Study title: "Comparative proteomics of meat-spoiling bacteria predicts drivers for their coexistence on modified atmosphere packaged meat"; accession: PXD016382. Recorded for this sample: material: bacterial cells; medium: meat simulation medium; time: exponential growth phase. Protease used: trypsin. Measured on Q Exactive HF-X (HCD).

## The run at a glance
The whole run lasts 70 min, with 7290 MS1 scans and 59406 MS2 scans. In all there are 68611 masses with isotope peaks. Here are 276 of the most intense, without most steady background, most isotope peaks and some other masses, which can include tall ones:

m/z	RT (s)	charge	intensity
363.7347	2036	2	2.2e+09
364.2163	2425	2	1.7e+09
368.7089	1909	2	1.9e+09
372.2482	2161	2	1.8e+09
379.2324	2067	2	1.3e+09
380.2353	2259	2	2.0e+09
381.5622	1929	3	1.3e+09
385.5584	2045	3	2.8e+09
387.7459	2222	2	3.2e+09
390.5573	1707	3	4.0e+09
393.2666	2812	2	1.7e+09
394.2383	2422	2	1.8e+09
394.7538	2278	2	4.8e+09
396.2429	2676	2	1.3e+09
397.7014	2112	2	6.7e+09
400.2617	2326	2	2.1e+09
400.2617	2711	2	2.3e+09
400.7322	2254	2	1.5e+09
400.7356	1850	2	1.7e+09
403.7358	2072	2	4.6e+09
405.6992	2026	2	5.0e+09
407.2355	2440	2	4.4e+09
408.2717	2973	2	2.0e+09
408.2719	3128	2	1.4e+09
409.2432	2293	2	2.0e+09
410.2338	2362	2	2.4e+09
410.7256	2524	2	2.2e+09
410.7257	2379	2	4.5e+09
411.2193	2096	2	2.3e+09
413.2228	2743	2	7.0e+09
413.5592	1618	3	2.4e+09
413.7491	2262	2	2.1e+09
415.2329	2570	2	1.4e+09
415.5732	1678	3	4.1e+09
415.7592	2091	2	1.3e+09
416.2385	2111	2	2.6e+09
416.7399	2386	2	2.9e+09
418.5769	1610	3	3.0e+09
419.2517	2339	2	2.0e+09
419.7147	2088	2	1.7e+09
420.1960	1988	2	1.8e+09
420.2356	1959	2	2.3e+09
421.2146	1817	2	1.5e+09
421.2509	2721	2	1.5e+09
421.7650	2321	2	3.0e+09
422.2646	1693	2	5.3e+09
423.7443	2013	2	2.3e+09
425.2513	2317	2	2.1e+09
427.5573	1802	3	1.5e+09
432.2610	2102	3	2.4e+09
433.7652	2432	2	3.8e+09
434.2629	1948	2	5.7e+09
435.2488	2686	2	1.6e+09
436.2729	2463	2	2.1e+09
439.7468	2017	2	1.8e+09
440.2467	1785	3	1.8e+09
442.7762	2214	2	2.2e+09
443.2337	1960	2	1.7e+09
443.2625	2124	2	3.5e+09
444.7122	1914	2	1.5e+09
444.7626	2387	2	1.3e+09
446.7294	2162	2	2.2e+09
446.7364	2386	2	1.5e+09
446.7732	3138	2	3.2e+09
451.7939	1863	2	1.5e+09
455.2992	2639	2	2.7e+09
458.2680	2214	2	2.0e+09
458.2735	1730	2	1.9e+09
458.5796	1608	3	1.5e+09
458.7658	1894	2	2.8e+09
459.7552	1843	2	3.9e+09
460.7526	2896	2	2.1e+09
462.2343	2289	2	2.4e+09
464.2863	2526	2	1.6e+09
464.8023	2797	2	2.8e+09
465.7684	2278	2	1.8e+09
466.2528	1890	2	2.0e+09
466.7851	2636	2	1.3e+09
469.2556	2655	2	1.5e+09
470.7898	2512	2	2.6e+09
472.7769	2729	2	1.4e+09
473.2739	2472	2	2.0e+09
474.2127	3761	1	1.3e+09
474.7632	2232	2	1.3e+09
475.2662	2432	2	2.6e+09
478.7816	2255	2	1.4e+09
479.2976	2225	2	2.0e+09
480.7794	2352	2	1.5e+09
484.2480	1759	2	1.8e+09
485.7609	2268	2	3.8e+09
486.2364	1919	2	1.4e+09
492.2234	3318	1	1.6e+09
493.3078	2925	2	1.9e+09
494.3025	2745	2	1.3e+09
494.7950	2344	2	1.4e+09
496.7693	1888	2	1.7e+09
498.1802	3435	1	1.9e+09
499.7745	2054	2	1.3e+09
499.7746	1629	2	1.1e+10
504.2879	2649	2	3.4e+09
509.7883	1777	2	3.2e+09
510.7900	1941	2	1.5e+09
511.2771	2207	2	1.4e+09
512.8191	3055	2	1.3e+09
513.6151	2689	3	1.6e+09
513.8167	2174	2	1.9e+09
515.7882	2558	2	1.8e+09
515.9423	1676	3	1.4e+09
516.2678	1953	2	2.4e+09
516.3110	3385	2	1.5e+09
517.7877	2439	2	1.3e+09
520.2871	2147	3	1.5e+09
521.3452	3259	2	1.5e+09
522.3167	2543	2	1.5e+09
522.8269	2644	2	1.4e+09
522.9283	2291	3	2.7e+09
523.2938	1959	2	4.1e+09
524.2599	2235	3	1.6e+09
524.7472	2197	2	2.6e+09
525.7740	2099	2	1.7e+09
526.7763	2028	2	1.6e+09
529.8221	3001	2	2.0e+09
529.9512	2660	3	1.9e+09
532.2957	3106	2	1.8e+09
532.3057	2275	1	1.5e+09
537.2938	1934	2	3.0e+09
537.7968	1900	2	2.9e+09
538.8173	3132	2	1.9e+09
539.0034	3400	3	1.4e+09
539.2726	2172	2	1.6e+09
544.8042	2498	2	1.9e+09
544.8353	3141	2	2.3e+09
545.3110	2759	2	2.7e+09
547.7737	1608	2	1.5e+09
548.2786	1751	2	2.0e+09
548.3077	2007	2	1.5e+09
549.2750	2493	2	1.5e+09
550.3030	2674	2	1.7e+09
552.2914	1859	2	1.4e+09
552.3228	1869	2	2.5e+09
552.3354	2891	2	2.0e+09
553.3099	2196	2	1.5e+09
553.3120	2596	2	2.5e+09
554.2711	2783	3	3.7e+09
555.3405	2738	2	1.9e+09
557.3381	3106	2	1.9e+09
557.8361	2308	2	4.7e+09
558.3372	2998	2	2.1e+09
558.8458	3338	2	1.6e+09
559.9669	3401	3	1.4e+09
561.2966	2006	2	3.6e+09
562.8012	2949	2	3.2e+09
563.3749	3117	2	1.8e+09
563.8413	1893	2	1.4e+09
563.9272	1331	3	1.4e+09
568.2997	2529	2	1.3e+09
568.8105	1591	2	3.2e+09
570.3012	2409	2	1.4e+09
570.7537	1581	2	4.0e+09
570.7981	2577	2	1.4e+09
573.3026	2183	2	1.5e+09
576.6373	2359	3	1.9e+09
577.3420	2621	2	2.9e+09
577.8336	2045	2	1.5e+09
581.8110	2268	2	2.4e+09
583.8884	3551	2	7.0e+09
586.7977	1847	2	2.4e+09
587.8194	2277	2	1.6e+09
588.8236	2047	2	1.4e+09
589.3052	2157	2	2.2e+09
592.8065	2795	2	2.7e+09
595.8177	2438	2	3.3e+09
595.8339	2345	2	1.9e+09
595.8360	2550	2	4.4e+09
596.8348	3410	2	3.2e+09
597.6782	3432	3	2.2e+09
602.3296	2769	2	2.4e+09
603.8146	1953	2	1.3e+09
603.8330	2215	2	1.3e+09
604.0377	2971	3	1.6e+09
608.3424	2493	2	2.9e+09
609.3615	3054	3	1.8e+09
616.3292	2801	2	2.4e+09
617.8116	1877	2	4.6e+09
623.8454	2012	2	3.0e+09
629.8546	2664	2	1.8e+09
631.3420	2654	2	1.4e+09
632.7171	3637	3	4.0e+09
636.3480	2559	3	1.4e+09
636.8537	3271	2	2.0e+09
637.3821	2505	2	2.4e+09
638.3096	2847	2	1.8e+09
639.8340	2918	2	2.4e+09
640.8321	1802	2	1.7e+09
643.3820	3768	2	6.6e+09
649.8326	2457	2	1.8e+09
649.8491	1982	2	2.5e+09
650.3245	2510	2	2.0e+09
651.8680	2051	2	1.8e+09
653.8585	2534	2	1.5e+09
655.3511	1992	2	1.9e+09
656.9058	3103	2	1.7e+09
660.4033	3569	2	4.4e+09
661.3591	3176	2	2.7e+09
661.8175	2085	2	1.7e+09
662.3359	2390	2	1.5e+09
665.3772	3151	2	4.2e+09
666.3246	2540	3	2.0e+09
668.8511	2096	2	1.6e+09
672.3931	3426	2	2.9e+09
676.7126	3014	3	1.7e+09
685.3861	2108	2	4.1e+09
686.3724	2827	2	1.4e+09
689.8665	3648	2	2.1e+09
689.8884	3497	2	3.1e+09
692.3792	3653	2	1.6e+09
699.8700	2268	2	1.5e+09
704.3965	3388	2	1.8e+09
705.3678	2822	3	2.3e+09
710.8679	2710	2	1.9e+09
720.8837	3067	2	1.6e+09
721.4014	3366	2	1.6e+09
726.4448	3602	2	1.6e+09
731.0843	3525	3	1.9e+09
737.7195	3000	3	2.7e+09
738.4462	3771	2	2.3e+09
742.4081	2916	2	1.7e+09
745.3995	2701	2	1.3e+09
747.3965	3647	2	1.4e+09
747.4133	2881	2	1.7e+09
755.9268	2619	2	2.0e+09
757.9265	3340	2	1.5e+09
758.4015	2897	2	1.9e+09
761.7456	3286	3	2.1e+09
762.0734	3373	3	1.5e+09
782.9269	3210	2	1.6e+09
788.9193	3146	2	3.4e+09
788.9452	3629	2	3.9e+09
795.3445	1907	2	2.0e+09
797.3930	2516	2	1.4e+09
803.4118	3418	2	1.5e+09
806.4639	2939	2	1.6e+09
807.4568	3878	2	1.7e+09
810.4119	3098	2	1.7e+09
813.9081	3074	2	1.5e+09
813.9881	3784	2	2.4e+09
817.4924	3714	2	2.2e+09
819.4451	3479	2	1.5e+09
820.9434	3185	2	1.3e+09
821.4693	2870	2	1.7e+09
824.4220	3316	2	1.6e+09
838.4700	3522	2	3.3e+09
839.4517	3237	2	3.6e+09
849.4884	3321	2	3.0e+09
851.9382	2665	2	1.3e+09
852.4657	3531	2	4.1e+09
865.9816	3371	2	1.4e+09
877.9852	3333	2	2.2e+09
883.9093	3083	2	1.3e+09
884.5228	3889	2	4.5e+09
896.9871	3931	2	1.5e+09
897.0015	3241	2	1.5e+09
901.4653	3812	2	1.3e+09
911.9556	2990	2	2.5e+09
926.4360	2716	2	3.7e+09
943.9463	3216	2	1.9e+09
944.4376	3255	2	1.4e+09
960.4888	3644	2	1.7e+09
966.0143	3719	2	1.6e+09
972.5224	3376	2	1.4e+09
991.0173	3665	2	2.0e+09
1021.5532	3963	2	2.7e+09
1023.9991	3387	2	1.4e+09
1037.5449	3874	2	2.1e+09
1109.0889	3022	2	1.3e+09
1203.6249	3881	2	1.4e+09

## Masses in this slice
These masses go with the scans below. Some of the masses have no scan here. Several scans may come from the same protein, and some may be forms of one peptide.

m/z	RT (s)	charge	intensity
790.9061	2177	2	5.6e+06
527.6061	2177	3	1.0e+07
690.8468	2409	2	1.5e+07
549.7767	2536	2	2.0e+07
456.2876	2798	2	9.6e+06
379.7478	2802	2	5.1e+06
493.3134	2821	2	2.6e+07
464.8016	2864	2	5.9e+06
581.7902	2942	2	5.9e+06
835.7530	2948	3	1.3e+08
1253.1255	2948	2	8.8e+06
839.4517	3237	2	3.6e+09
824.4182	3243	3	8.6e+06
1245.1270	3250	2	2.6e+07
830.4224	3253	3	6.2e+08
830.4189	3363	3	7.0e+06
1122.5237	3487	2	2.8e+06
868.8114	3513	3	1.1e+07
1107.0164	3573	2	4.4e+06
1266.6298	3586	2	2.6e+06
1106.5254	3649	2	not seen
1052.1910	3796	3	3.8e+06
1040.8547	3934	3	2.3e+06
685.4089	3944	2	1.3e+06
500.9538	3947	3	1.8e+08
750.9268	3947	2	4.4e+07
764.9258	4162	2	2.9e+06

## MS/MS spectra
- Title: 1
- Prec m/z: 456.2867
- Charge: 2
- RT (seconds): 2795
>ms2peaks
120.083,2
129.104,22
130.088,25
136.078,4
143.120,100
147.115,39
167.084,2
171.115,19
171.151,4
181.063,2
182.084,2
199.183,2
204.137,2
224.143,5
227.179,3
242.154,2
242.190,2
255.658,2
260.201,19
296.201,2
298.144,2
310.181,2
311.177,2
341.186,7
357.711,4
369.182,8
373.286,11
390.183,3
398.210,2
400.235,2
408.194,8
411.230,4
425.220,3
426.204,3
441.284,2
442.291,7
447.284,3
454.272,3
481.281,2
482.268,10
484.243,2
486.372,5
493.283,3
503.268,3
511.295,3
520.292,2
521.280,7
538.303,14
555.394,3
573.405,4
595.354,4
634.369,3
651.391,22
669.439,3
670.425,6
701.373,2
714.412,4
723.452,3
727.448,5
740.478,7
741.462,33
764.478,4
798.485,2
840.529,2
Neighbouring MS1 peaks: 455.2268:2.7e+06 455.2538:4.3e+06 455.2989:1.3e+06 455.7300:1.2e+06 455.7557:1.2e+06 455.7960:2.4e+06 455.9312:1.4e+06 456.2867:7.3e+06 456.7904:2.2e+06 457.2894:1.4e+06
Shortlist:
- GIAN(-nh3)SILIK [0.90]
Protein: Enolase (eno, A0A1D2K5L8)
Interpreted peaks: 129.104 y1-H2O | 130.088 y1-NH3 | 143.120 a2 | 147.115 y1 | 171.115 b2 | 199.183 IL-CO internal | 224.143 b3-H2O | 227.179 IL internal | 242.154 b3 | 242.190 y2-H2O | 260.201 y2 | 298.144 N(-nh3)SI internal | 369.182 IAN(-nh3)S internal | 373.286 y3 | 398.210 a5 | 408.194 b5-H2O | 411.230 N(-nh3)SIL internal | 426.204 b5 | 447.284 precursor-H2O²⁺ | 486.372 y4 | 521.280 b6-H2O | 555.394 y5-H2O | 573.405 y5 | 634.369 b7-H2O | 670.425 y6 | 723.452 y7-H2O | 741.462 y7

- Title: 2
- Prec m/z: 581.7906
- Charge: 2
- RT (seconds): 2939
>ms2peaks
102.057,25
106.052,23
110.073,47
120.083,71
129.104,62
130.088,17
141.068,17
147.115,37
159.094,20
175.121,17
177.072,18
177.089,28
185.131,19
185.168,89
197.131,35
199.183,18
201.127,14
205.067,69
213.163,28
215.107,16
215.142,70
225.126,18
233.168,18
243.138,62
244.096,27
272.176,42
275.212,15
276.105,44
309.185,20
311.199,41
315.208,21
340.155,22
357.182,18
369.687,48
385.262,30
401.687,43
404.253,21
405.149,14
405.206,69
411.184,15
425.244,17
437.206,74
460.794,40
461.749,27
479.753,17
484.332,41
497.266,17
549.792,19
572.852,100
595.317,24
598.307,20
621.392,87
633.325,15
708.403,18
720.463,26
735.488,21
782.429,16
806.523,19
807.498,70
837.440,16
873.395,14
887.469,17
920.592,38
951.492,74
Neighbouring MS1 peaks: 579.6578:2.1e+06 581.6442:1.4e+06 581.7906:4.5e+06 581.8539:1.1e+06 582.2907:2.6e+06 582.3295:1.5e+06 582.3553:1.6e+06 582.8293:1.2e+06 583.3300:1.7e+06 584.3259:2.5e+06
Shortlist:
- M(ox)GAEIFHALAS [0.99]
Protein: Enolase (eno, A0A1D2K5L8)
Interpreted peaks: 102.057 immonium E | 106.052 y1 | 110.073 immonium H | 120.083 immonium F | 141.068 b2-CH4SO | 177.072 a2 | 177.089 y2 | 205.067 b2 | 276.105 b3 | 401.687 b7²⁺ | 405.149 b4 | 437.206 b8²⁺ | 549.792 precursor-CH4SO²⁺ | 887.469 y8

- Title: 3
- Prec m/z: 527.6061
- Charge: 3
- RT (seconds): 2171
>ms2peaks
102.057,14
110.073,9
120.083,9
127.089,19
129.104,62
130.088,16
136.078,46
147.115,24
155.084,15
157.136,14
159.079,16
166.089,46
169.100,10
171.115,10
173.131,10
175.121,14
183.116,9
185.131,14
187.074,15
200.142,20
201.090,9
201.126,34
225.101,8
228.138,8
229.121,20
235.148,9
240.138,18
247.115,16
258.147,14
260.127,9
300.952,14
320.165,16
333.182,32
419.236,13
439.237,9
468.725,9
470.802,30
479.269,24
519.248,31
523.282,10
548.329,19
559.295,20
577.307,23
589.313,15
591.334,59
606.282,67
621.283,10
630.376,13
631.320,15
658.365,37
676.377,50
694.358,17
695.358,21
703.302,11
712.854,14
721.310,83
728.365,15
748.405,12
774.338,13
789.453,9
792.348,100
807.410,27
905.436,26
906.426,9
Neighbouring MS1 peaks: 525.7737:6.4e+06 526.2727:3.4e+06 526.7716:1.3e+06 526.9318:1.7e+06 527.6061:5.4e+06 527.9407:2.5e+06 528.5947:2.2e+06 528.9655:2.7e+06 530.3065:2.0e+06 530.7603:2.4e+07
Shortlist:
- EKGVYVLADSGEGEK [0.99]
Protein: Enolase (eno, A0A1D2K5L8)
Interpreted peaks: 102.057 a1 | 129.104 y1-H2O | 130.088 y1-NH3 | 136.078 immonium Y | 147.115 y1 | 157.136 LA-CO internal | 159.079 AD-CO internal | 185.131 LA internal | 187.074 AD internal | 240.138 b2-H2O | 258.147 b2 | 260.127 y5²⁺ | 320.165 GVY internal | 333.182 y3 | 419.236 GVYV internal | 519.248 y5 | 559.295 b5-H2O | 577.307 b5 | 606.282 y6 | 658.365 b6-H2O | 676.377 b6 | 703.302 y7-H2O | 721.310 y7 | 774.338 y8-H2O | 792.348 y8 | 905.436 y9

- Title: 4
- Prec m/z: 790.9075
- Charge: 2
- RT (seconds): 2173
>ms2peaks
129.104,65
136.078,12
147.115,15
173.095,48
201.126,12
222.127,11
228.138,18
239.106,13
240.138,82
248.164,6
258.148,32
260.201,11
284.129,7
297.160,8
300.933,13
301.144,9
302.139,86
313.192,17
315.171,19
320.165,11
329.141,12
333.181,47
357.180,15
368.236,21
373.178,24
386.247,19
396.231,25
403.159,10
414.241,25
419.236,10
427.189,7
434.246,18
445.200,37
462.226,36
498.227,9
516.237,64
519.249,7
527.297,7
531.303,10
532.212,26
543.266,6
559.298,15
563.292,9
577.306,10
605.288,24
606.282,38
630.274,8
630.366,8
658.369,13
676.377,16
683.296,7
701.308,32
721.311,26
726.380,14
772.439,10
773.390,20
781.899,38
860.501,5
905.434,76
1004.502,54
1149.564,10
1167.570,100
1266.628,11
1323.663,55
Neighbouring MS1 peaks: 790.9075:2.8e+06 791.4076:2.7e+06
The same neutral mass as scan 3, in a different charge state and at about the same time. The peaks in common include that scan's b5, b6, y1, y3, y5, y6, y7 and y9.
Shortlist:
- EKGVYVLADSGEGEK [0.99]
Protein: Enolase (eno, A0A1D2K5L8)
Interpreted peaks: 129.104 y1-H2O | 136.078 immonium Y | 147.115 y1 | 240.138 b2-H2O | 258.148 b2 | 297.160 b3-H2O | 315.171 b3 | 320.165 GVY internal | 333.181 y3 | 386.247 a4 | 396.231 b4-H2O | 414.241 b4 | 419.236 GVYV internal | 445.200 y4-NH3 | 462.226 y4 | 519.249 y5 | 559.298 b5-H2O | 577.306 b5 | 606.282 y6 | 658.369 b6-H2O | 676.377 b6 | 721.311 y7 | 726.380 y14²⁺ | 772.439 b7-NH3 | 781.899 precursor-H2O²⁺ | 860.501 b8 | 905.434 y9 | 1004.502 y10 | 1149.564 y11-H2O | 1167.570 y11 | 1266.628 y12 | 1323.663 y13

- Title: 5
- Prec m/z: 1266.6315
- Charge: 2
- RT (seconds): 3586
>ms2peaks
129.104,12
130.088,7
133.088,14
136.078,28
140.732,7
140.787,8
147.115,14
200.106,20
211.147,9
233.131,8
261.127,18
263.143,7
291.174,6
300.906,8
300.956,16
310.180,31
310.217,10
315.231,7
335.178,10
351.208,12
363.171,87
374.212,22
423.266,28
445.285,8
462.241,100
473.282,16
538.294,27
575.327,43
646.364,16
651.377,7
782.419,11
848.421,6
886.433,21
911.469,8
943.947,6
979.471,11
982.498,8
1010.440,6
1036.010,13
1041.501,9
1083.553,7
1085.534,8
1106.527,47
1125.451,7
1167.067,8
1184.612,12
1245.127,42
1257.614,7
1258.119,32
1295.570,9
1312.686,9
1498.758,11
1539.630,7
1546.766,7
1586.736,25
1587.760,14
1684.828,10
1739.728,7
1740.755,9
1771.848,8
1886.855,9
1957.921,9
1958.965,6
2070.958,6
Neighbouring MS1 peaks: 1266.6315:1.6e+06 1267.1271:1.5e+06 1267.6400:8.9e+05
Shortlist:
- (carb)-GVYVLADSGEGEKTTAEMIDLYK [0.90]
Protein: Enolase (eno, A0A1D2K5L8)
Interpreted peaks: 129.104 y1-H2O | 130.088 y1-NH3 | 136.078 immonium Y | 147.115 y1 | 200.106 b2 | 263.143 VY internal | 310.180 y2 | 335.178 a3 | 363.171 b3 | 423.266 y3 | 462.241 b4 | 538.294 y4 | 575.327 b5 | 646.364 b6 | 651.377 y5 | 782.419 y6 | 848.421 b8 | 886.433 y16²⁺ | 911.469 y7 | 943.947 y17²⁺ | 979.471 y18²⁺ | 982.498 y8 | 1036.010 y19²⁺ | 1083.553 y9 | 1085.534 y20²⁺ | 1167.067 y21²⁺ | 1184.612 y10 | 1257.614 precursor-H2O²⁺ | 1258.119 precursor-NH3²⁺ | 1312.686 y11 | 1498.758 y13 | 1684.828 y15 | 1771.848 y16 | 1886.855 y17 | 1957.921 y18

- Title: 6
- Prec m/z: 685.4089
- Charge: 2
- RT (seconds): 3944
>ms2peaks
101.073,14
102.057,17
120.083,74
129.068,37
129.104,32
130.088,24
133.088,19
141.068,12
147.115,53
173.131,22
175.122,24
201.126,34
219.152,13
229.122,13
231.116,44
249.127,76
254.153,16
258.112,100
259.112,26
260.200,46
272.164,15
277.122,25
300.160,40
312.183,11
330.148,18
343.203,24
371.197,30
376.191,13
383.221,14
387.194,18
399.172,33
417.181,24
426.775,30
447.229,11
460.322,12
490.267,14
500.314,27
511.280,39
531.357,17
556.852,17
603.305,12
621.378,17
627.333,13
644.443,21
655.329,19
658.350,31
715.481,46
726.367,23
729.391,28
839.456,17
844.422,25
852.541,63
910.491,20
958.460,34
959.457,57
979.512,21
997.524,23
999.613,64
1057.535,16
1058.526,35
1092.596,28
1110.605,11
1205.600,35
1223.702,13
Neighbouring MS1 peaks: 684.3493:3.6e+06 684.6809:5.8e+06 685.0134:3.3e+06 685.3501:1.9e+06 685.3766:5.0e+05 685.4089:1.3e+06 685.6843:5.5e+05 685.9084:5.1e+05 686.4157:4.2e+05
Shortlist:
- GAEIFHALASILK [0.99]
Protein: Enolase (eno, A0A1D2K5L8)
Interpreted peaks: 101.073 a2 | 102.057 immonium E | 120.083 immonium F | 129.068 b2 | 129.104 y1-H2O | 130.088 y1-NH3 | 147.115 y1 | 173.131 SI-CO internal | 201.126 SI internal | 254.153 LAS-H2O internal | 258.112 b3 | 260.200 y2 | 272.164 LAS internal | 343.203 a4 | 371.197 b4 | 426.775 y8²⁺ | 460.322 y4 | 500.314 y9²⁺ | 531.357 y5 | 556.852 y10²⁺ | 621.378 y11²⁺ | 627.333 a6 | 644.443 y6 | 655.329 b6 | 715.481 y7 | 726.367 b7 | 839.456 b8 | 852.541 y8 | 910.491 b9 | 979.512 b10-H2O | 997.524 b10 | 999.613 y9 | 1092.596 b11-H2O | 1110.605 b11 | 1223.702 b12

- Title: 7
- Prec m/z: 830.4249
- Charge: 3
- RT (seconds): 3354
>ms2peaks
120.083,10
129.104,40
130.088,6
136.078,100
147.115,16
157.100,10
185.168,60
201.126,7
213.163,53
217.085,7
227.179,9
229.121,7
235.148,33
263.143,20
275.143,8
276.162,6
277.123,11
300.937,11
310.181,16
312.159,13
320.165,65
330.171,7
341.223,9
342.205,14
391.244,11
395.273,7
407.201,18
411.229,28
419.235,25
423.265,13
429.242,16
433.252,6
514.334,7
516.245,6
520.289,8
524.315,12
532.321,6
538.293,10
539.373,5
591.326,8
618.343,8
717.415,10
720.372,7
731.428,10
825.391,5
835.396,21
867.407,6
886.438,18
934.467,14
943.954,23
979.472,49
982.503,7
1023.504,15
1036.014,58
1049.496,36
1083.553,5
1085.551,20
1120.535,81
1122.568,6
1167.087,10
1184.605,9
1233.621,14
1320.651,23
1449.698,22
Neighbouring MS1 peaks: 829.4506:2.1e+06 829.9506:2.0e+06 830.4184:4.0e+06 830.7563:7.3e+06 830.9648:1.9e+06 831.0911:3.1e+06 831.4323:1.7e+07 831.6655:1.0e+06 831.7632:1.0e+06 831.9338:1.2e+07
Compared with scan 5, this peptide measures about 43.00 Da lighter. Shared peaks include that scan's y9, y10, y16²⁺, y17²⁺, y18²⁺, y19²⁺, y20²⁺ and y21²⁺. Shifted by that mass: that scan's b4 to 419.235, b5 to 532.321.
Shortlist:
- GVYVLADSGEGEKTTAEMIDLYK [0.99]
Protein: Enolase (eno, A0A1D2K5L8)
Interpreted peaks: 129.104 a2 | 130.088 y1-NH3 | 136.078 immonium Y | 147.115 y1 | 157.100 b2 | 185.168 VL-CO internal | 201.126 ID-CO internal | 213.163 VL internal | 229.121 ID internal | 235.148 VY-CO internal | 263.143 VY internal | 310.181 y2 | 320.165 b3 | 342.205 IDL internal | 419.235 b4 | 423.265 y3 | 520.289 y4-H2O | 532.321 b5 | 538.293 y4 | 886.438 y16²⁺ | 943.954 y17²⁺ | 979.472 y18²⁺ | 982.503 y8 | 1036.014 y19²⁺ | 1083.553 y9 | 1085.551 y20²⁺ | 1167.087 y21²⁺ | 1184.605 y10

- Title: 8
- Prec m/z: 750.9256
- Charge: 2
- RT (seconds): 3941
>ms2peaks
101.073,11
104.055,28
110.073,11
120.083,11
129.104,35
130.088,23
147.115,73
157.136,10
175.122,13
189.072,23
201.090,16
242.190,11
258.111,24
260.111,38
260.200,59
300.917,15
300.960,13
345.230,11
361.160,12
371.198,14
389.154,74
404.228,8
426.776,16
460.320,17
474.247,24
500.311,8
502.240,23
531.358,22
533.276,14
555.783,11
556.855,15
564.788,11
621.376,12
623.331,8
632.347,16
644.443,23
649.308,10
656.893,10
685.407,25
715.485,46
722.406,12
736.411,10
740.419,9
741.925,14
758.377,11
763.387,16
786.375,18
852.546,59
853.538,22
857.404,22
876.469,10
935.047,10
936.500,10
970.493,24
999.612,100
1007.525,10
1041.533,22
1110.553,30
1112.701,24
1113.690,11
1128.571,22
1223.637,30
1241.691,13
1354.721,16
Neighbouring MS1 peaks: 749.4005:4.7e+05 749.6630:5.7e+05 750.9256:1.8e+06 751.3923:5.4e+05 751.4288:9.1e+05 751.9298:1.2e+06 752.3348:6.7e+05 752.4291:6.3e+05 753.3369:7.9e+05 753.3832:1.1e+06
Compared with scan 6, this peptide measures about 131.03 Da heavier. Shared peaks include scan 6's y6, y7, y8, y8²⁺, y9, y9²⁺, y10²⁺ and y11²⁺. Shifted by that mass: scan 6's b3 to 389.154 (b4 here), b4 to 502.240 (b5 here), b6 to 786.375 (b7 here), b7 to 857.404 (b8 here), b8 to 970.493 (b9 here).
Shortlist:
- MGAEIFHALASILK [0.99]
Protein: Enolase (eno, A0A1D2K5L8)
Interpreted peaks: 104.055 immonium M | 110.073 immonium H | 120.083 immonium F | 129.104 y1-H2O | 130.088 y1-NH3 | 147.115 y1 | 189.072 b2 | 201.090 AE internal | 242.190 y2-H2O | 258.111 GAE internal | 260.111 b3 | 260.200 y2 | 361.160 a4 | 371.198 GAEI internal | 389.154 b4 | 426.776 y8²⁺ | 460.320 y4 | 474.247 a5 | 500.311 y9²⁺ | 502.240 b5 | 531.358 y5 | 555.783 b11-H2O²⁺ | 556.855 y10²⁺ | 564.788 b11²⁺ | 621.376 y11²⁺ | 644.443 y6 | 649.308 b6 | 656.893 y12²⁺ | 685.407 y13²⁺ | 715.485 y7 | 741.925 precursor-H2O²⁺ | 758.377 a7 | 786.375 b7 | 852.546 y8 | 857.404 b8 | 970.493 b9 | 999.612 y9 | 1041.533 b10 | 1110.553 b11-H2O | 1112.701 y10 | 1128.571 b11 | 1223.637 b12-H2O

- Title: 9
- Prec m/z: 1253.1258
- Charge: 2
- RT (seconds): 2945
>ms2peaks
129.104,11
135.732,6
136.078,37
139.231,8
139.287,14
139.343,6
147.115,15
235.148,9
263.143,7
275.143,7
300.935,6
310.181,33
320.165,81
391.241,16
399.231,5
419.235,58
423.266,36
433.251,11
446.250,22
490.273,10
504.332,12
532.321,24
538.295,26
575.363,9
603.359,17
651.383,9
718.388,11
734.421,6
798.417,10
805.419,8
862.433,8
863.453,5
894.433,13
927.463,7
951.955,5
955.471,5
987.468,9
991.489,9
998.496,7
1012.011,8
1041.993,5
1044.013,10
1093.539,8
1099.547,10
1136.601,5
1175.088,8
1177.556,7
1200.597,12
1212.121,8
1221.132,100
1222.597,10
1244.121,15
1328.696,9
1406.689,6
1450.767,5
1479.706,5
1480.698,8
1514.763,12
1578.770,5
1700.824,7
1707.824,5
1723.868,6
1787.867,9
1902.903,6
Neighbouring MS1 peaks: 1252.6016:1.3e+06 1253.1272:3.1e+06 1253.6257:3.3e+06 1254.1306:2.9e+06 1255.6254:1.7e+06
Against scan 7, this peptide measures about 15.98 Da heavier. Recurring here: that scan's b3, b4, b5, y1, y2, y3 and y4. Shifted by that mass, divided by the ion's charge: scan 7's y8 to 998.496, y9 to 1099.547, y10 to 1200.597, y16²⁺ to 894.433, y17²⁺ to 951.955.
Shortlist:
- GVYVLADSGEGEKTTAEM(ox)IDLYK [0.99]
Protein: Enolase (eno, A0A1D2K5L8)
Interpreted peaks: 129.104 a2 | 136.078 immonium Y | 147.115 y1 | 235.148 VY-CO internal | 263.143 VY internal | 310.181 y2 | 320.165 b3 | 391.241 a4 | 399.231 VLAD internal | 419.235 b4 | 423.266 y3 | 532.321 b5 | 538.295 y4 | 575.363 a6 | 603.359 b6 | 651.383 y5 | 718.388 b7 | 734.421 y6-CH4SO | 798.417 y6 | 805.419 b8 | 862.433 y16-CH4SO²⁺ | 894.433 y16²⁺ | 927.463 y7 | 951.955 y17²⁺ | 955.471 y18-CH4SO²⁺ | 987.468 y18²⁺ | 991.489 b10 | 998.496 y8 | 1012.011 y19-CH4SO²⁺ | 1041.993 b20²⁺ | 1044.013 y19²⁺ | 1093.539 y20²⁺ | 1099.547 y9 | 1136.601 y10-CH4SO | 1175.088 y21²⁺ | 1177.556 b12 | 1200.597 y10 | 1221.132 precursor-CH4SO²⁺ | 1244.121 precursor-H2O²⁺ | 1328.696 y11 | 1406.689 b14 | 1450.767 y13-CH4SO | 1514.763 y13 | 1700.824 y15 | 1707.824 b17 | 1723.868 y16-CH4SO | 1787.867 y16 | 1902.903 y17

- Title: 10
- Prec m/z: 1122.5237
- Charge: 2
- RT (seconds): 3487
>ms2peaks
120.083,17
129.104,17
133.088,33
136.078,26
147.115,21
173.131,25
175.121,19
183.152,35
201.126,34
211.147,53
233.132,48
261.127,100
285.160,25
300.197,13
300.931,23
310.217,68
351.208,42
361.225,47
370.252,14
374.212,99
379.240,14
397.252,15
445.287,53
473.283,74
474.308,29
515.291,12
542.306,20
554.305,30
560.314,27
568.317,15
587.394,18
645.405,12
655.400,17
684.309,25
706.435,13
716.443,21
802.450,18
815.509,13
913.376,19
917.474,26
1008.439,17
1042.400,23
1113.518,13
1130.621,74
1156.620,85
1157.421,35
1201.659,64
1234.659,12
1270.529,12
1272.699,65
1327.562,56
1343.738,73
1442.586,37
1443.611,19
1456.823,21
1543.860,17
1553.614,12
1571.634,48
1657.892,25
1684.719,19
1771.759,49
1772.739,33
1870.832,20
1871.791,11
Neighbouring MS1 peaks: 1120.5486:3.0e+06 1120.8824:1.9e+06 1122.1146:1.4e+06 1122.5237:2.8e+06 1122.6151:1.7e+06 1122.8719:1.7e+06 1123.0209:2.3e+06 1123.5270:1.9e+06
Shortlist:
- YPIVSIEDGLDENDW(diox)DGFK [0.90]
Protein: Enolase (eno, A0A1D2K5L8)
Interpreted peaks: 120.083 immonium F | 129.104 y1-H2O | 136.078 immonium Y | 147.115 y1 | 173.131 SI-CO internal | 183.152 PI-CO internal | 201.126 SI internal | 211.147 PI internal | 233.132 a2 | 261.127 b2 | 300.197 IVS internal | 310.217 PIV internal | 351.208 y3 | 374.212 b3 | 397.252 PIVS internal | 445.287 a4 | 473.283 b4 | 542.306 b5-H2O | 560.314 b5 | 684.309 y5 | 802.450 b7 | 913.376 y7 | 917.474 b8 | 1113.518 precursor-H2O²⁺ | 1270.529 y10 | 1327.562 y11 | 1442.586 y12 | 1553.614 y13-H2O | 1571.634 y13 | 1684.719 y14 | 1771.759 y15 | 1870.832 y16

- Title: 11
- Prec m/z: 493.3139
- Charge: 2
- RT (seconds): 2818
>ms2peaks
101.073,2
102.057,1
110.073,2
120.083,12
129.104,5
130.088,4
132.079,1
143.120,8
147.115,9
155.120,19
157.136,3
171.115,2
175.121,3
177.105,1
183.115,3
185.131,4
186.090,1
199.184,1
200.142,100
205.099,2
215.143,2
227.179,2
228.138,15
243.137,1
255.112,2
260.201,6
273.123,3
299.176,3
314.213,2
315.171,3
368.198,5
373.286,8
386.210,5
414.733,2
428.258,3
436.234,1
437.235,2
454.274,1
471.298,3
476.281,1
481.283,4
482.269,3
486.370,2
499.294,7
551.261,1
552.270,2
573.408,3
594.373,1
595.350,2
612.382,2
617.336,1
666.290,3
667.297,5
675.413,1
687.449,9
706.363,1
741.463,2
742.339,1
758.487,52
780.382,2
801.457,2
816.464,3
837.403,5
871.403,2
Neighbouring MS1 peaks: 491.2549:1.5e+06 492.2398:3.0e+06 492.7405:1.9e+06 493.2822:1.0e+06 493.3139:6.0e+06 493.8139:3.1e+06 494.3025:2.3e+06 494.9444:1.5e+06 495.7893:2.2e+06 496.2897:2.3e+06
Relative to scan 1, this peptide measures about 74.05 Da heavier. Shared peaks include that scan's y1, y2, y3, y4 and y5.
Shortlist:
- (cam)-GIANSILIK [0.65]
Protein: Enolase (eno, A0A1D2K5L8), if the peptide is right
Interpreted peaks: 129.104 y1-H2O | 130.088 y1-NH3 | 147.115 y1 | 157.136 IA-CO internal | 185.131 IA internal | 186.090 AN internal | 199.184 IL-CO internal | 200.142 a2 | 227.179 IL internal | 228.138 b2 | 255.112 ANS-H2O internal | 260.201 y2 | 273.123 ANS internal | 299.176 b3 | 314.213 SIL internal | 315.171 NSI internal | 373.286 y3 | 386.210 IANS internal | 428.258 NSIL internal | 486.370 y4 | 573.408 y5 | 687.449 y6 | 741.463 y7-NH3 | 758.487 y7

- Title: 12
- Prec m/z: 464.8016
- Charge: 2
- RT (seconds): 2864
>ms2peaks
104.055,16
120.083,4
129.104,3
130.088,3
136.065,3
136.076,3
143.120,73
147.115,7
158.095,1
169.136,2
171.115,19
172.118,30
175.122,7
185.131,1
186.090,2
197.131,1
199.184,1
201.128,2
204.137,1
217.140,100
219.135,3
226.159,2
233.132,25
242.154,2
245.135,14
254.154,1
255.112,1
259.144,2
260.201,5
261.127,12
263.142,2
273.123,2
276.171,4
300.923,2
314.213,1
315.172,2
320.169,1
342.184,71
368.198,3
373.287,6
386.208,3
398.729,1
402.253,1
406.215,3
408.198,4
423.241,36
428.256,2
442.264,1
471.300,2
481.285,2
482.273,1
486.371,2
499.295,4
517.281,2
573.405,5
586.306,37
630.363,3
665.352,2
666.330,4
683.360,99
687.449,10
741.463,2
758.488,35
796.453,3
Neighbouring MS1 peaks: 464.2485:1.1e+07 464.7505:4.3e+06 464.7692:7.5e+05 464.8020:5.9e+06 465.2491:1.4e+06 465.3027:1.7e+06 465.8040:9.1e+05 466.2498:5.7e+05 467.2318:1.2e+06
Relative to scan 1, the neutral mass is about 17.03 Da heavier. The peaks in common include that scan's b2, b3, y1, y2, y3, y4 and y5. Moved by the same mass: that scan's y6 to 687.449, y7 to 758.488.
Shortlist:
- GIANSILIK [0.99]
Protein: Enolase (eno, A0A1D2K5L8)
Interpreted peaks: 129.104 y1-H2O | 130.088 y1-NH3 | 143.120 a2 | 147.115 y1 | 171.115 b2 | 242.154 b3 | 255.112 ANS-H2O internal | 260.201 y2 | 273.123 ANS internal | 314.213 SIL internal | 315.172 NSI internal | 373.287 y3 | 386.208 IANS internal | 428.256 NSIL internal | 486.371 y4 | 573.405 y5 | 687.449 y6 | 741.463 y7-NH3 | 758.488 y7

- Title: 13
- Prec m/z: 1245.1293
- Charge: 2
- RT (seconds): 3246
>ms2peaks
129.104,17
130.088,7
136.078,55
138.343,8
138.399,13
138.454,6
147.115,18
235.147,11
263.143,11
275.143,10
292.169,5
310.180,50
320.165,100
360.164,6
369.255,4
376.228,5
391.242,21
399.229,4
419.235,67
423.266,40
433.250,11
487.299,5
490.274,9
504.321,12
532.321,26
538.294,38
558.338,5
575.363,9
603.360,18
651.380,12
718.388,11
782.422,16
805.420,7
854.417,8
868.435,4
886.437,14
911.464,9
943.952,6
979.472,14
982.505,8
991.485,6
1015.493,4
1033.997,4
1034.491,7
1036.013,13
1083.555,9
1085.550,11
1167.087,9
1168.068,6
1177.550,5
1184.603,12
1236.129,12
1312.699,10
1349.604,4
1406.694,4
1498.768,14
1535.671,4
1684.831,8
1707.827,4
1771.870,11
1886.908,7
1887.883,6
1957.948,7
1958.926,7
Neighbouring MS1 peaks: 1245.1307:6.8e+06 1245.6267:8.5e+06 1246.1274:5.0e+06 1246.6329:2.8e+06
The same neutral mass as scan 7, in a different charge state, but 2 min earlier. The peaks in common include that scan's y9, y10, y16²⁺, y17²⁺, y18²⁺, y19²⁺, y20²⁺ and y21²⁺.
Shortlist:
- GVYVLADSGEGEKTTAEMIDLYK [0.99]
Protein: Enolase (eno, A0A1D2K5L8)
Interpreted peaks: 129.104 a2 | 130.088 y1-NH3 | 136.078 immonium Y | 147.115 y1 | 235.147 VY-CO internal | 263.143 VY internal | 292.169 a3 | 310.180 y2 | 320.165 b3 | 360.164 MID internal | 376.228 YVL internal | 391.242 a4 | 399.229 VLAD internal | 419.235 b4 | 423.266 y3 | 504.321 a5 | 532.321 b5 | 538.294 y4 | 575.363 a6 | 603.360 b6 | 651.380 y5 | 718.388 b7 | 782.422 y6 | 805.420 b8 | 854.417 b17²⁺ | 886.437 y16²⁺ | 911.464 y7 | 943.952 y17²⁺ | 979.472 y18²⁺ | 982.505 y8 | 991.485 b10 | 1033.997 b20²⁺ | 1034.491 b20²⁺ 13C | 1036.013 y19²⁺ | 1083.555 y9 | 1085.550 y20²⁺ | 1167.087 y21²⁺ | 1177.550 b12 | 1184.603 y10 | 1236.129 precursor-H2O²⁺ | 1312.699 y11 | 1406.694 b14 | 1498.768 y13 | 1684.831 y15 | 1707.827 b17 | 1771.870 y16 | 1886.908 y17 | 1957.948 y18

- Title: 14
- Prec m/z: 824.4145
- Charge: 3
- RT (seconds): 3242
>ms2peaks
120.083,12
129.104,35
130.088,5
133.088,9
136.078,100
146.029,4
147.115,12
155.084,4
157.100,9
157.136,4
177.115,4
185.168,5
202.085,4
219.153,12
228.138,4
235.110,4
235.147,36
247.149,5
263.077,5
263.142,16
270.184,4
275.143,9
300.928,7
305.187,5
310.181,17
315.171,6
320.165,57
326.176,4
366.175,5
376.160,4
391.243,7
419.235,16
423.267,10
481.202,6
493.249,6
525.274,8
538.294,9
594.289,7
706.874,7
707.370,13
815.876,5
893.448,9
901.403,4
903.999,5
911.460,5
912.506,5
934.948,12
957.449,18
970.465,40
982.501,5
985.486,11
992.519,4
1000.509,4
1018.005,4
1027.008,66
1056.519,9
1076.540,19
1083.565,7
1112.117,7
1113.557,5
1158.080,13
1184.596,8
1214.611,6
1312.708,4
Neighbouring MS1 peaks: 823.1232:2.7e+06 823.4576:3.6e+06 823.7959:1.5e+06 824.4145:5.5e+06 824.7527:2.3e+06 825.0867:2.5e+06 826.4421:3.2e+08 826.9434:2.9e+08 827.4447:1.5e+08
Shortlist:
- GVYVLAD(-h2o)SGEGEKTTAEMIDLYK [0.35]
- GVYVLADS(-h2o)GEGEKTTAEMIDLYK [0.20]
- GVYVLADSGEGE(-h2o)KTTAEMIDLYK [0.15]
- GVYVLADSGE(-h2o)GEKTTAEMIDLYK [0.15]
Positional isomers that this scan does not fully resolve.
Protein: Enolase (eno, A0A1D2K5L8)
Interpreted peaks, assuming the first: 129.104 a2 | 130.088 y1-NH3 | 136.078 immonium Y | 147.115 y1 | 157.100 b2 | 235.147 VY-CO internal | 263.142 VY internal | 310.181 y2 | 315.171 GEK internal | 320.165 b3 | 391.243 a4 | 419.235 b4 | 423.267 y3 | 538.294 y4 | 893.448 y7-H2O | 911.460 y7 | 934.948 y17²⁺ | 970.465 y18²⁺ | 982.501 y8 | 1018.005 y19-H2O²⁺ | 1027.008 y19²⁺ | 1076.540 y20²⁺ | 1158.080 y21²⁺ | 1184.596 y10 | 1312.708 y11

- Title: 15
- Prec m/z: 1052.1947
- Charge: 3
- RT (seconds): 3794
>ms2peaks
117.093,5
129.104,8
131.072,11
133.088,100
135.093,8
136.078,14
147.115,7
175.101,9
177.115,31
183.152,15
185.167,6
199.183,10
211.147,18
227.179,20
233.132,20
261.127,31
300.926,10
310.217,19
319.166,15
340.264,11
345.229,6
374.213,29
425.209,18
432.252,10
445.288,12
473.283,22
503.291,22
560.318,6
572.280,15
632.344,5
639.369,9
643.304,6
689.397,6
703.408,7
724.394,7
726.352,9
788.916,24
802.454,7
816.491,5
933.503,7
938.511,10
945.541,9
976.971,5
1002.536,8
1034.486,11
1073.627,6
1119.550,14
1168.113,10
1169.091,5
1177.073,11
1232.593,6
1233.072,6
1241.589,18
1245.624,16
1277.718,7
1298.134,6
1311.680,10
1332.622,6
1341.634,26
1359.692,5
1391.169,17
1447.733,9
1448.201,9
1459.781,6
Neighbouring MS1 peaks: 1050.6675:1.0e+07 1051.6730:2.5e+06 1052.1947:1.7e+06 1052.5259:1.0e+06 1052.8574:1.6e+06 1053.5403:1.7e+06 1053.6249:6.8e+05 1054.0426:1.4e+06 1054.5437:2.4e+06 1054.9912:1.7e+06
Against scan 10, the neutral mass is about 910.53 Da heavier. Recurring here: scan 10's b2, b3, b4, b5, b7 and y1.
Shortlist:
- YPIVSIEDGLDENDW(ox)DGFKELTVALGDK [0.70]
Protein: Enolase (eno, A0A1D2K5L8), if the peptide is right
Interpreted peaks: 129.104 y1-H2O | 136.078 immonium Y | 147.115 y1 | 183.152 PI-CO internal | 211.147 PI internal | 233.132 a2 | 261.127 b2 | 310.217 PIV internal | 319.166 y3 | 374.213 b3 | 432.252 y4 | 445.288 a4 | 473.283 b4 | 503.291 y5 | 560.318 b5 | 639.369 y12²⁺ | 703.408 y7 | 788.916 y14-H2O²⁺ | 802.454 b7 | 816.491 y8 | 945.541 y9 | 976.971 y17²⁺ | 1034.486 y18²⁺ | 1073.627 y10 | 1119.550 y20²⁺ | 1177.073 y21²⁺ | 1232.593 y22-H2O²⁺ | 1233.072 y22-NH3²⁺ | 1241.589 y22²⁺ | 1277.718 y12 | 1298.134 y23²⁺ | 1332.622 y24-H2O²⁺ | 1341.634 y24²⁺ | 1391.169 y25²⁺ | 1447.733 y26²⁺

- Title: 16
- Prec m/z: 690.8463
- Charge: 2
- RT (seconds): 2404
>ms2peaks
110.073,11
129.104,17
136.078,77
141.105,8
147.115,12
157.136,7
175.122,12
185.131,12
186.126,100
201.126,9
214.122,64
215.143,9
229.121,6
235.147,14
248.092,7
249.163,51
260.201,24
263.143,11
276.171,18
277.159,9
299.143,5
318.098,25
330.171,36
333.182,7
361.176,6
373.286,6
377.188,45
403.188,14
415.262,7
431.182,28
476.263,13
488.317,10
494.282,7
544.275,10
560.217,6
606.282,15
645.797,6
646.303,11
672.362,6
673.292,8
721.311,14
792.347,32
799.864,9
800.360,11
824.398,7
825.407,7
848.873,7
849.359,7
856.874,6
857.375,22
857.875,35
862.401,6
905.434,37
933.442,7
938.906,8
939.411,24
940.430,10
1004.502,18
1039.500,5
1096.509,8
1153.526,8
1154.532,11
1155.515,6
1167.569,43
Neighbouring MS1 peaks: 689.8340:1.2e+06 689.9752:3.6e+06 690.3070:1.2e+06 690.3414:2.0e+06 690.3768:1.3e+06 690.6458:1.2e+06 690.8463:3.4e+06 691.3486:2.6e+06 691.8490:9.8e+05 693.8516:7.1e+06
Against scan 3, this peptide measures about 200.12 Da lighter. Recurring here: that scan's y1, y3, y6, y7, y8 and y9. Shifted by that mass: that scan's b5 to 377.188 (b3 here).
Shortlist:
- (cam)-GVYVLADSGEGEK [0.65]
Protein: Enolase (eno, A0A1D2K5L8), if the peptide is right
Interpreted peaks: 129.104 y1-H2O | 136.078 immonium Y | 147.115 y1 | 157.136 LA-CO internal | 185.131 LA internal | 186.126 a2 | 214.122 b2 | 235.147 VY-CO internal | 263.143 VY internal | 333.182 y3 | 377.188 b3 | 606.282 y6 | 721.311 y7 | 792.347 y8 | 905.434 y9 | 1004.502 y10 | 1167.569 y11

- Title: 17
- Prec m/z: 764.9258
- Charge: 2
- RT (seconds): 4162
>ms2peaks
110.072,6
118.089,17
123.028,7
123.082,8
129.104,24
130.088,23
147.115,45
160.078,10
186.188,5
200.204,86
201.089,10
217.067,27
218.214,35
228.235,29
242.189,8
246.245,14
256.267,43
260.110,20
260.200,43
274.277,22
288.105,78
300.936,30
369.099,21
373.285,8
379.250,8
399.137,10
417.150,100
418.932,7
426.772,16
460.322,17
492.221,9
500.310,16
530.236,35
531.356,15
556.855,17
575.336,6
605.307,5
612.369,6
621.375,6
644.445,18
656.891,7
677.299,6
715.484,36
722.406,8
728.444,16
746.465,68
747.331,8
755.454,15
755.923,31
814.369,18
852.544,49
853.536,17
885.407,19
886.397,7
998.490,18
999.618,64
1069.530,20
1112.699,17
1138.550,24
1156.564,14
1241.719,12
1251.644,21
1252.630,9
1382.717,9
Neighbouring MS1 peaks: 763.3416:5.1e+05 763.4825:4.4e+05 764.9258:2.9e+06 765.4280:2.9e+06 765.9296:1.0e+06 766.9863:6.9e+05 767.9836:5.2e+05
Compared with scan 8, this peptide measures about 28.00 Da heavier. Shared peaks include that scan's y8, y8²⁺, y9, y9²⁺, y10, y10²⁺, y11²⁺ and y12²⁺. Moved by the same mass: scan 8's b2 to 217.067, b3 to 288.105, b4 to 417.150, b5 to 530.236, b6 to 677.299.
Shortlist:
- (fo)-MGAEIFHALASILK [0.85]
Protein: Enolase (eno, A0A1D2K5L8)
Interpreted peaks: 110.072 immonium H | 129.104 y1-H2O | 130.088 y1-NH3 | 147.115 y1 | 201.089 AE internal | 217.067 b2 | 242.189 y2-H2O | 260.110 a3 | 260.200 y2 | 288.105 b3 | 373.285 y3 | 399.137 b4-H2O | 417.150 b4 | 426.772 y8²⁺ | 460.322 y4 | 500.310 y9²⁺ | 530.236 b5 | 531.356 y5 | 556.855 y10²⁺ | 612.369 y11-H2O²⁺ | 621.375 y11²⁺ | 644.445 y6 | 656.891 y12²⁺ | 677.299 b6 | 715.484 y7 | 755.923 precursor-H2O²⁺ | 814.369 b7 | 852.544 y8 | 885.407 b8 | 998.490 b9 | 999.618 y9 | 1069.530 b10 | 1112.699 y10 | 1138.550 b11-H2O | 1156.564 b11 | 1251.644 b12-H2O | 1382.717 b13

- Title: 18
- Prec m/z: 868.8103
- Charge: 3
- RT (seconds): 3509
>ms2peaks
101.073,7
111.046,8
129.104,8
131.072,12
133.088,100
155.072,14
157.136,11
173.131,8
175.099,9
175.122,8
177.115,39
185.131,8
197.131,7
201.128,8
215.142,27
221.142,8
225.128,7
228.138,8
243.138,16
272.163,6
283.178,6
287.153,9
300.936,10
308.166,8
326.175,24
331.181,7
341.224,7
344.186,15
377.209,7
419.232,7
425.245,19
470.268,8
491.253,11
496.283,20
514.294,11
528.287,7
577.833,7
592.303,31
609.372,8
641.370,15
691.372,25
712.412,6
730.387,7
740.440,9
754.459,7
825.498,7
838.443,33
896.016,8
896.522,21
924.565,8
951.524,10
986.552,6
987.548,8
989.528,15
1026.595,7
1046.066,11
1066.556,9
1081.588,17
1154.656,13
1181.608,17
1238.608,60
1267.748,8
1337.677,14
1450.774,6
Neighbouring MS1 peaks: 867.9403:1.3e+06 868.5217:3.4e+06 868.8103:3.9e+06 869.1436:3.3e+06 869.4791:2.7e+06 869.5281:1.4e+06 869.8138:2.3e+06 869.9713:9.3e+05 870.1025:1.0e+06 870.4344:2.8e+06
Shortlist:
- ELTVALGDKVQLVGDDLFVTNTEK [0.99]
Protein: Enolase (eno, A0A1D2K5L8)
Interpreted peaks: 101.073 immonium Q | 129.104 y1-H2O | 157.136 AL-CO internal | 173.131 TV-CO internal | 185.131 AL internal | 201.128 TV internal | 215.142 a2 | 225.128 b2-H2O | 228.138 VQ internal | 243.138 b2 | 272.163 TVA internal | 326.175 b3-H2O | 341.224 VQL internal | 344.186 b3 | 377.209 y3 | 425.245 b4-H2O | 491.253 y4 | 496.283 b5-H2O | 514.294 b5 | 577.833 b11²⁺ | 592.303 y5 | 609.372 b6-H2O | 691.372 y6 | 838.443 y7 | 951.524 y8 | 989.528 y18²⁺ | 1026.595 b10 | 1046.066 y19²⁺ | 1066.556 y9 | 1081.588 y20²⁺ | 1154.656 b11 | 1238.608 y11 | 1267.748 b12 | 1337.677 y12 | 1450.774 y13

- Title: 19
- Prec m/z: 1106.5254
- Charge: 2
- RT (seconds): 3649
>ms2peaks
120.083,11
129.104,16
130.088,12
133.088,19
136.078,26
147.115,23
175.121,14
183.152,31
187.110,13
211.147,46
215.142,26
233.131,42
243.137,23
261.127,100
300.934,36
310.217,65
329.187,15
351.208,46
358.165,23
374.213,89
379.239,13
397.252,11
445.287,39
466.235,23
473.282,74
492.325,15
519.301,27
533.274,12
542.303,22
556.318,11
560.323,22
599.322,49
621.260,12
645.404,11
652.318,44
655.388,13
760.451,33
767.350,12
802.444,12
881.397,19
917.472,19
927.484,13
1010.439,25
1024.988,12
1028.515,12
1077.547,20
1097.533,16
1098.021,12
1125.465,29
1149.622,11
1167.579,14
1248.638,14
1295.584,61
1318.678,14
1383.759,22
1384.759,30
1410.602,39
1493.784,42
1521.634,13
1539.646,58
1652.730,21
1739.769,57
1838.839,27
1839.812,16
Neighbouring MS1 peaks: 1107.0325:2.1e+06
Against scan 10, this peptide measures about 32.00 Da lighter. Shared peaks include that scan's b2, b3, b4, b7, b8, y1 and y3. Moved by the same mass: scan 10's y5 to 652.318, y7 to 881.397, y11 to 1295.584, y12 to 1410.602, y13 to 1539.646.
Shortlist:
- YPIVSIEDGLDENDWDGFK [0.99]
Protein: Enolase (eno, A0A1D2K5L8)
Interpreted peaks: 120.083 immonium F | 129.104 y1-H2O | 130.088 y1-NH3 | 136.078 immonium Y | 147.115 y1 | 183.152 PI-CO internal | 187.110 VS internal | 211.147 PI internal | 215.142 IE-CO internal | 233.131 a2 | 243.137 IE internal | 261.127 b2 | 310.217 PIV internal | 351.208 y3 | 358.165 IED internal | 374.213 b3 | 397.252 PIVS internal | 445.287 a4 | 466.235 y4 | 473.282 b4 | 542.303 b5-H2O | 652.318 y5 | 655.388 b6-H2O | 767.350 y6 | 802.444 b7 | 881.397 y7 | 917.472 b8 | 1010.439 y8 | 1024.988 y18²⁺ | 1125.465 y9 | 1295.584 y11 | 1410.602 y12 | 1521.634 y13-H2O | 1539.646 y13 | 1652.730 y14 | 1739.769 y15 | 1838.839 y16

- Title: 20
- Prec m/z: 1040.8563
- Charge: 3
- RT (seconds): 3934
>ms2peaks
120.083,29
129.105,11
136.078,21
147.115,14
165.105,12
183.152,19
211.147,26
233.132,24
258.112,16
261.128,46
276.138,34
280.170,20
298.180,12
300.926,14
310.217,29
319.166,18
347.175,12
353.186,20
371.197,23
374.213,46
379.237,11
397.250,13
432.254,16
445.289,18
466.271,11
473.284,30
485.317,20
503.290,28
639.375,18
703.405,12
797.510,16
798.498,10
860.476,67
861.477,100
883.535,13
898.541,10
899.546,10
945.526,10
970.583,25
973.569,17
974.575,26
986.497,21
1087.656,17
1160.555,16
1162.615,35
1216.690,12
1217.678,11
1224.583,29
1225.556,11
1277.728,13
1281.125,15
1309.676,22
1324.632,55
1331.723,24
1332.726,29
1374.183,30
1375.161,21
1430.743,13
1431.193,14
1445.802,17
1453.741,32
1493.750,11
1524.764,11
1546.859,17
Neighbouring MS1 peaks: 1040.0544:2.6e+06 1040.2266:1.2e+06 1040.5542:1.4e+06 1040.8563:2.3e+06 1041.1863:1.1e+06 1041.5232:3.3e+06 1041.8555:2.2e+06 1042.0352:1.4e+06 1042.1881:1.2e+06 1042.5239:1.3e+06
Shortlist:
- YPIVSIEDGLDEND(-h2o)WDGFKELTVALGDK [0.10]
- YPIVSIEDGLDENDWD(-h2o)GFKELTVALGDK [0.10]
- YPIVSIEDGLD(-h2o)ENDWDGFKELTVALGDK [0.10]
- YPIVSIED(-h2o)GLDENDWDGFKELTVALGDK [0.05]
Positional isomers that this scan does not fully resolve.
Protein: Enolase (eno, A0A1D2K5L8), if the peptide is right
Interpreted peaks, assuming the first: 120.083 immonium F | 129.105 y1-H2O | 136.078 immonium Y | 147.115 y1 | 233.132 a2 | 261.128 b2 | 310.217 PIV internal | 319.166 y3 | 374.213 b3 | 397.250 PIVS internal | 432.254 y4 | 445.289 a4 | 473.284 b4 | 503.290 y5 | 703.405 y7 | 986.497 y27³⁺ | 1224.583 y22²⁺ | 1277.728 y12 | 1281.125 y23²⁺ | 1324.632 y24²⁺ | 1374.183 y25²⁺

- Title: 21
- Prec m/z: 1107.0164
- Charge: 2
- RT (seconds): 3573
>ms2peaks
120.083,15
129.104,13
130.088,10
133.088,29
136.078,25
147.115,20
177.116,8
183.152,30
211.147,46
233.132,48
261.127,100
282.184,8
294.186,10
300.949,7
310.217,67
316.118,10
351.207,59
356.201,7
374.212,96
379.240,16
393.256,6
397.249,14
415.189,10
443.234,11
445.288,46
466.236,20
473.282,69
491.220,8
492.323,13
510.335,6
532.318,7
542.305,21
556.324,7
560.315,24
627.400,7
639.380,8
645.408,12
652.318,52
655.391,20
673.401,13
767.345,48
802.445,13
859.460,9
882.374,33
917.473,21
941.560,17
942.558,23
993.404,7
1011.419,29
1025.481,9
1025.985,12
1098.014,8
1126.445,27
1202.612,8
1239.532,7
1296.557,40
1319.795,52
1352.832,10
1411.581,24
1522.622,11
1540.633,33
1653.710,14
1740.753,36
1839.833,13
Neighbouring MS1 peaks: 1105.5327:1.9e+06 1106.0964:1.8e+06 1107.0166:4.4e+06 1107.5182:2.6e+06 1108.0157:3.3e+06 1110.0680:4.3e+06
Relative to scan 19, the neutral mass is about 0.98 Da heavier. Shared peaks include that scan's b4, b7, b8, y1, y3, y4, y5 and y6. Moved by the same mass: that scan's y7 to 882.374, y8 to 1011.419, y9 to 1126.445, y11 to 1296.557, y12 to 1411.581.
Shortlist:
- YPIVSIEDGLDEN(deam)DWDGFK [0.99]
Protein: Enolase (eno, A0A1D2K5L8)
Interpreted peaks: 120.083 immonium F | 129.104 y1-H2O | 130.088 y1-NH3 | 136.078 immonium Y | 147.115 y1 | 183.152 PI-CO internal | 211.147 PI internal | 233.132 a2 | 261.127 b2 | 294.186 y2 | 310.217 PIV internal | 351.207 y3 | 356.201 b3-H2O | 374.212 b3 | 397.249 PIVS internal | 415.189 IEDG internal | 445.288 a4 | 466.236 y4 | 473.282 b4 | 510.335 PIVSI internal | 532.318 a5 | 542.305 b5-H2O | 560.315 b5 | 639.380 PIVSIE internal | 645.408 a6 | 652.318 y5 | 655.391 b6-H2O | 673.401 b6 | 767.345 y6 | 802.445 b7 | 882.374 y7 | 917.473 b8 | 993.404 y8-H2O | 1011.419 y8 | 1025.481 y18²⁺ | 1025.985 y18²⁺ 13C | 1098.014 precursor-H2O²⁺ | 1126.445 y9 | 1202.612 b11 | 1239.532 y10 | 1296.557 y11 | 1411.581 y12 | 1522.622 y13-H2O | 1540.633 y13 | 1653.710 y14 | 1740.753 y15

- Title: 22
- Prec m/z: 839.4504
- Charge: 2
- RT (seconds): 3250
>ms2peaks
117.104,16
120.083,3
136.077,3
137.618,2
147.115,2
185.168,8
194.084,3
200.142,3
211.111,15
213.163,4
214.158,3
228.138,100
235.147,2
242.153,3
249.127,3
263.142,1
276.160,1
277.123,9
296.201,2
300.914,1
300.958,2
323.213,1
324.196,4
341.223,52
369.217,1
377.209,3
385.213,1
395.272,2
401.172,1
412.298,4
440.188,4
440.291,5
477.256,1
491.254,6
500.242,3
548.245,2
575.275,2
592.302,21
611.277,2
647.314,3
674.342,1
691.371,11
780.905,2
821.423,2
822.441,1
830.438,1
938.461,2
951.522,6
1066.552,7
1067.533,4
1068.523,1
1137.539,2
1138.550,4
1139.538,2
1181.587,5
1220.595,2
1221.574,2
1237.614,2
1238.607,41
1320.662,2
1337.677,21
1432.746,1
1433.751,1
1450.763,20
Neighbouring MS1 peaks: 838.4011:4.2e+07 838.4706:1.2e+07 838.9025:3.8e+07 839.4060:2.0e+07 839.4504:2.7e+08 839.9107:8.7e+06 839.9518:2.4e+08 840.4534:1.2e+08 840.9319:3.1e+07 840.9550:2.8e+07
Compared with scan 18, the neutral mass is about 926.52 Da lighter. Recurring here: that scan's y4, y5, y6, y8, y9, y11, y12 and y13. Shifted by that mass: that scan's b11 to 228.138 (b2 here), b12 to 341.223 (b3 here).
Shortlist:
- VQLVGDDLFVTNTEK [0.99]
Protein: Enolase (eno, A0A1D2K5L8)
Interpreted peaks: 120.083 immonium F | 147.115 y1 | 185.168 LV-CO internal | 200.142 a2 | 211.111 b2-NH3 | 213.163 LV internal | 214.158 QL-CO internal | 228.138 b2 | 242.153 QL internal | 276.160 y2 | 323.213 b3-H2O | 324.196 b3-NH3 | 341.223 b3 | 377.209 y3 | 385.213 LVGD internal | 401.172 GDDL internal | 412.298 a4 | 440.291 b4 | 491.254 y4 | 575.275 y5-NH3 | 592.302 y5 | 674.342 y6-NH3 | 691.371 y6 | 780.905 y14-H2O²⁺ | 822.441 b8-H2O | 830.438 precursor-H2O²⁺ | 951.522 y8 | 1066.552 y9 | 1181.587 y10 | 1220.595 y11-H2O | 1221.574 y11-NH3 | 1238.607 y11 | 1320.662 y12-NH3 | 1337.677 y12 | 1432.746 y13-H2O | 1433.751 y13-H2O 13C | 1450.763 y13

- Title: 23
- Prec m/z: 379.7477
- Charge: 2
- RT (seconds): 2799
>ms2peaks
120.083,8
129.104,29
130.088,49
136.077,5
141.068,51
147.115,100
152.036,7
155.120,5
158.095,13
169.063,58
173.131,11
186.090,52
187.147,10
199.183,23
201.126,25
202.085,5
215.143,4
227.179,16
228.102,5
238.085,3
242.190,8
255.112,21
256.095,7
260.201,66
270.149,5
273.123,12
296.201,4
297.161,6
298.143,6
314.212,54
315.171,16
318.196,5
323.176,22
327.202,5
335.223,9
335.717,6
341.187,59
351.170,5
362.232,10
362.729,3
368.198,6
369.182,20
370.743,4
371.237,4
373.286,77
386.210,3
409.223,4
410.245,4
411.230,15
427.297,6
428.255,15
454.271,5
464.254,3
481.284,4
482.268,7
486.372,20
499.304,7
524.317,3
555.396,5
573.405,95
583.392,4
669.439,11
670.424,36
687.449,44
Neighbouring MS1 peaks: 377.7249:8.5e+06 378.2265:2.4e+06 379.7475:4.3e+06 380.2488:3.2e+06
Relative to scan 12, this peptide measures about 170.11 Da lighter. Recurring here: scan 12's y1, y2, y3, y4, y5 and y6.
Shortlist:
- ANSILIK [0.99]
Protein: Enolase (eno, A0A1D2K5L8)
Interpreted peaks: 129.104 y1-H2O | 130.088 y1-NH3 | 147.115 y1 | 158.095 a2 | 169.063 b2-NH3 | 173.131 SI-CO internal | 186.090 b2 | 199.183 IL-CO internal | 201.126 SI internal | 202.085 NS internal | 227.179 IL internal | 242.190 y2-H2O | 255.112 b3-H2O | 256.095 b3-NH3 | 260.201 y2 | 273.123 b3 | 296.201 SIL-H2O internal | 297.161 NSI-H2O internal | 314.212 SIL internal | 315.171 NSI internal | 335.223 y6-H2O²⁺ | 335.717 y6-NH3²⁺ | 368.198 b4-H2O | 369.182 b4-NH3 | 370.743 precursor-H2O²⁺ | 371.237 precursor-NH3²⁺ | 373.286 y3 | 386.210 b4 | 427.297 SILI internal | 428.255 NSIL internal | 481.284 b5-H2O | 482.268 b5-NH3 | 486.372 y4 | 555.396 y5-H2O | 573.405 y5 | 669.439 y6-H2O | 670.424 y6-NH3 | 687.449 y6

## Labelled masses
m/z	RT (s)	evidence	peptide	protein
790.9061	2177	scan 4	EKGVYVLADSGEGEK	eno
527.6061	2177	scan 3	EKGVYVLADSGEGEK	eno
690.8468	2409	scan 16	(cam)-GVYVLADSGEGEK (uncertain)	eno, if the peptide is right
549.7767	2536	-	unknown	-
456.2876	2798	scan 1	GIAN(-nh3)SILIK	eno
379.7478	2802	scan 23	ANSILIK	eno
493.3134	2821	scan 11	(cam)-GIANSILIK (uncertain)	eno, if the peptide is right
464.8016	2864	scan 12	GIANSILIK	eno
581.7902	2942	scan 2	M(ox)GAEIFHALAS	eno
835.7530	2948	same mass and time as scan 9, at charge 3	GVYVLADSGEGEKTTAEM(ox)IDLYK	eno
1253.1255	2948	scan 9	GVYVLADSGEGEKTTAEM(ox)IDLYK	eno
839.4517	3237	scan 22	VQLVGDDLFVTNTEK	eno
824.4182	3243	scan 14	GVYVLAD(-h2o)SGEGEKTTAEMIDLYK (site uncertain)	eno
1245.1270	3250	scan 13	GVYVLADSGEGEKTTAEMIDLYK	eno
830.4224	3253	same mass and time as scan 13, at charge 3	GVYVLADSGEGEKTTAEMIDLYK	eno
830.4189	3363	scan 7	GVYVLADSGEGEKTTAEMIDLYK	eno
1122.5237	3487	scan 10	YPIVSIEDGLDENDW(diox)DGFK	eno
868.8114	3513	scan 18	ELTVALGDKVQLVGDDLFVTNTEK	eno
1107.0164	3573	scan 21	YPIVSIEDGLDEN(deam)DWDGFK	eno
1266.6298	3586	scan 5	(carb)-GVYVLADSGEGEKTTAEMIDLYK	eno
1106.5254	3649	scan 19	YPIVSIEDGLDENDWDGFK	eno
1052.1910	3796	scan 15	YPIVSIEDGLDENDW(ox)DGFKELTVALGDK (uncertain)	eno, if the peptide is right
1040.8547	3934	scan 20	YPIVSIEDGLDEND(-h2o)WDGFKELTVALGDK (only a guess)	eno, if the peptide is right
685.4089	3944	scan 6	GAEIFHALASILK	eno
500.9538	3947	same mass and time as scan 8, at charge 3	MGAEIFHALASILK	eno
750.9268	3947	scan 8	MGAEIFHALASILK	eno
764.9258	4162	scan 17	(fo)-MGAEIFHALASILK	eno

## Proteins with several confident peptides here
- Scans 1, 2, 3, 4, 5, 6, 7, 8, 9, 10, 12, 13, 14, 17, 18, 19, 21, 22 and 23: 10 peptides of Enolase (eno, A0A1D2K5L8). These scans cover residues 181-194, 252-276, 282-324 and 332-340 of its 431 residues. Scans 11, 15, 16 and 20 may belong here too.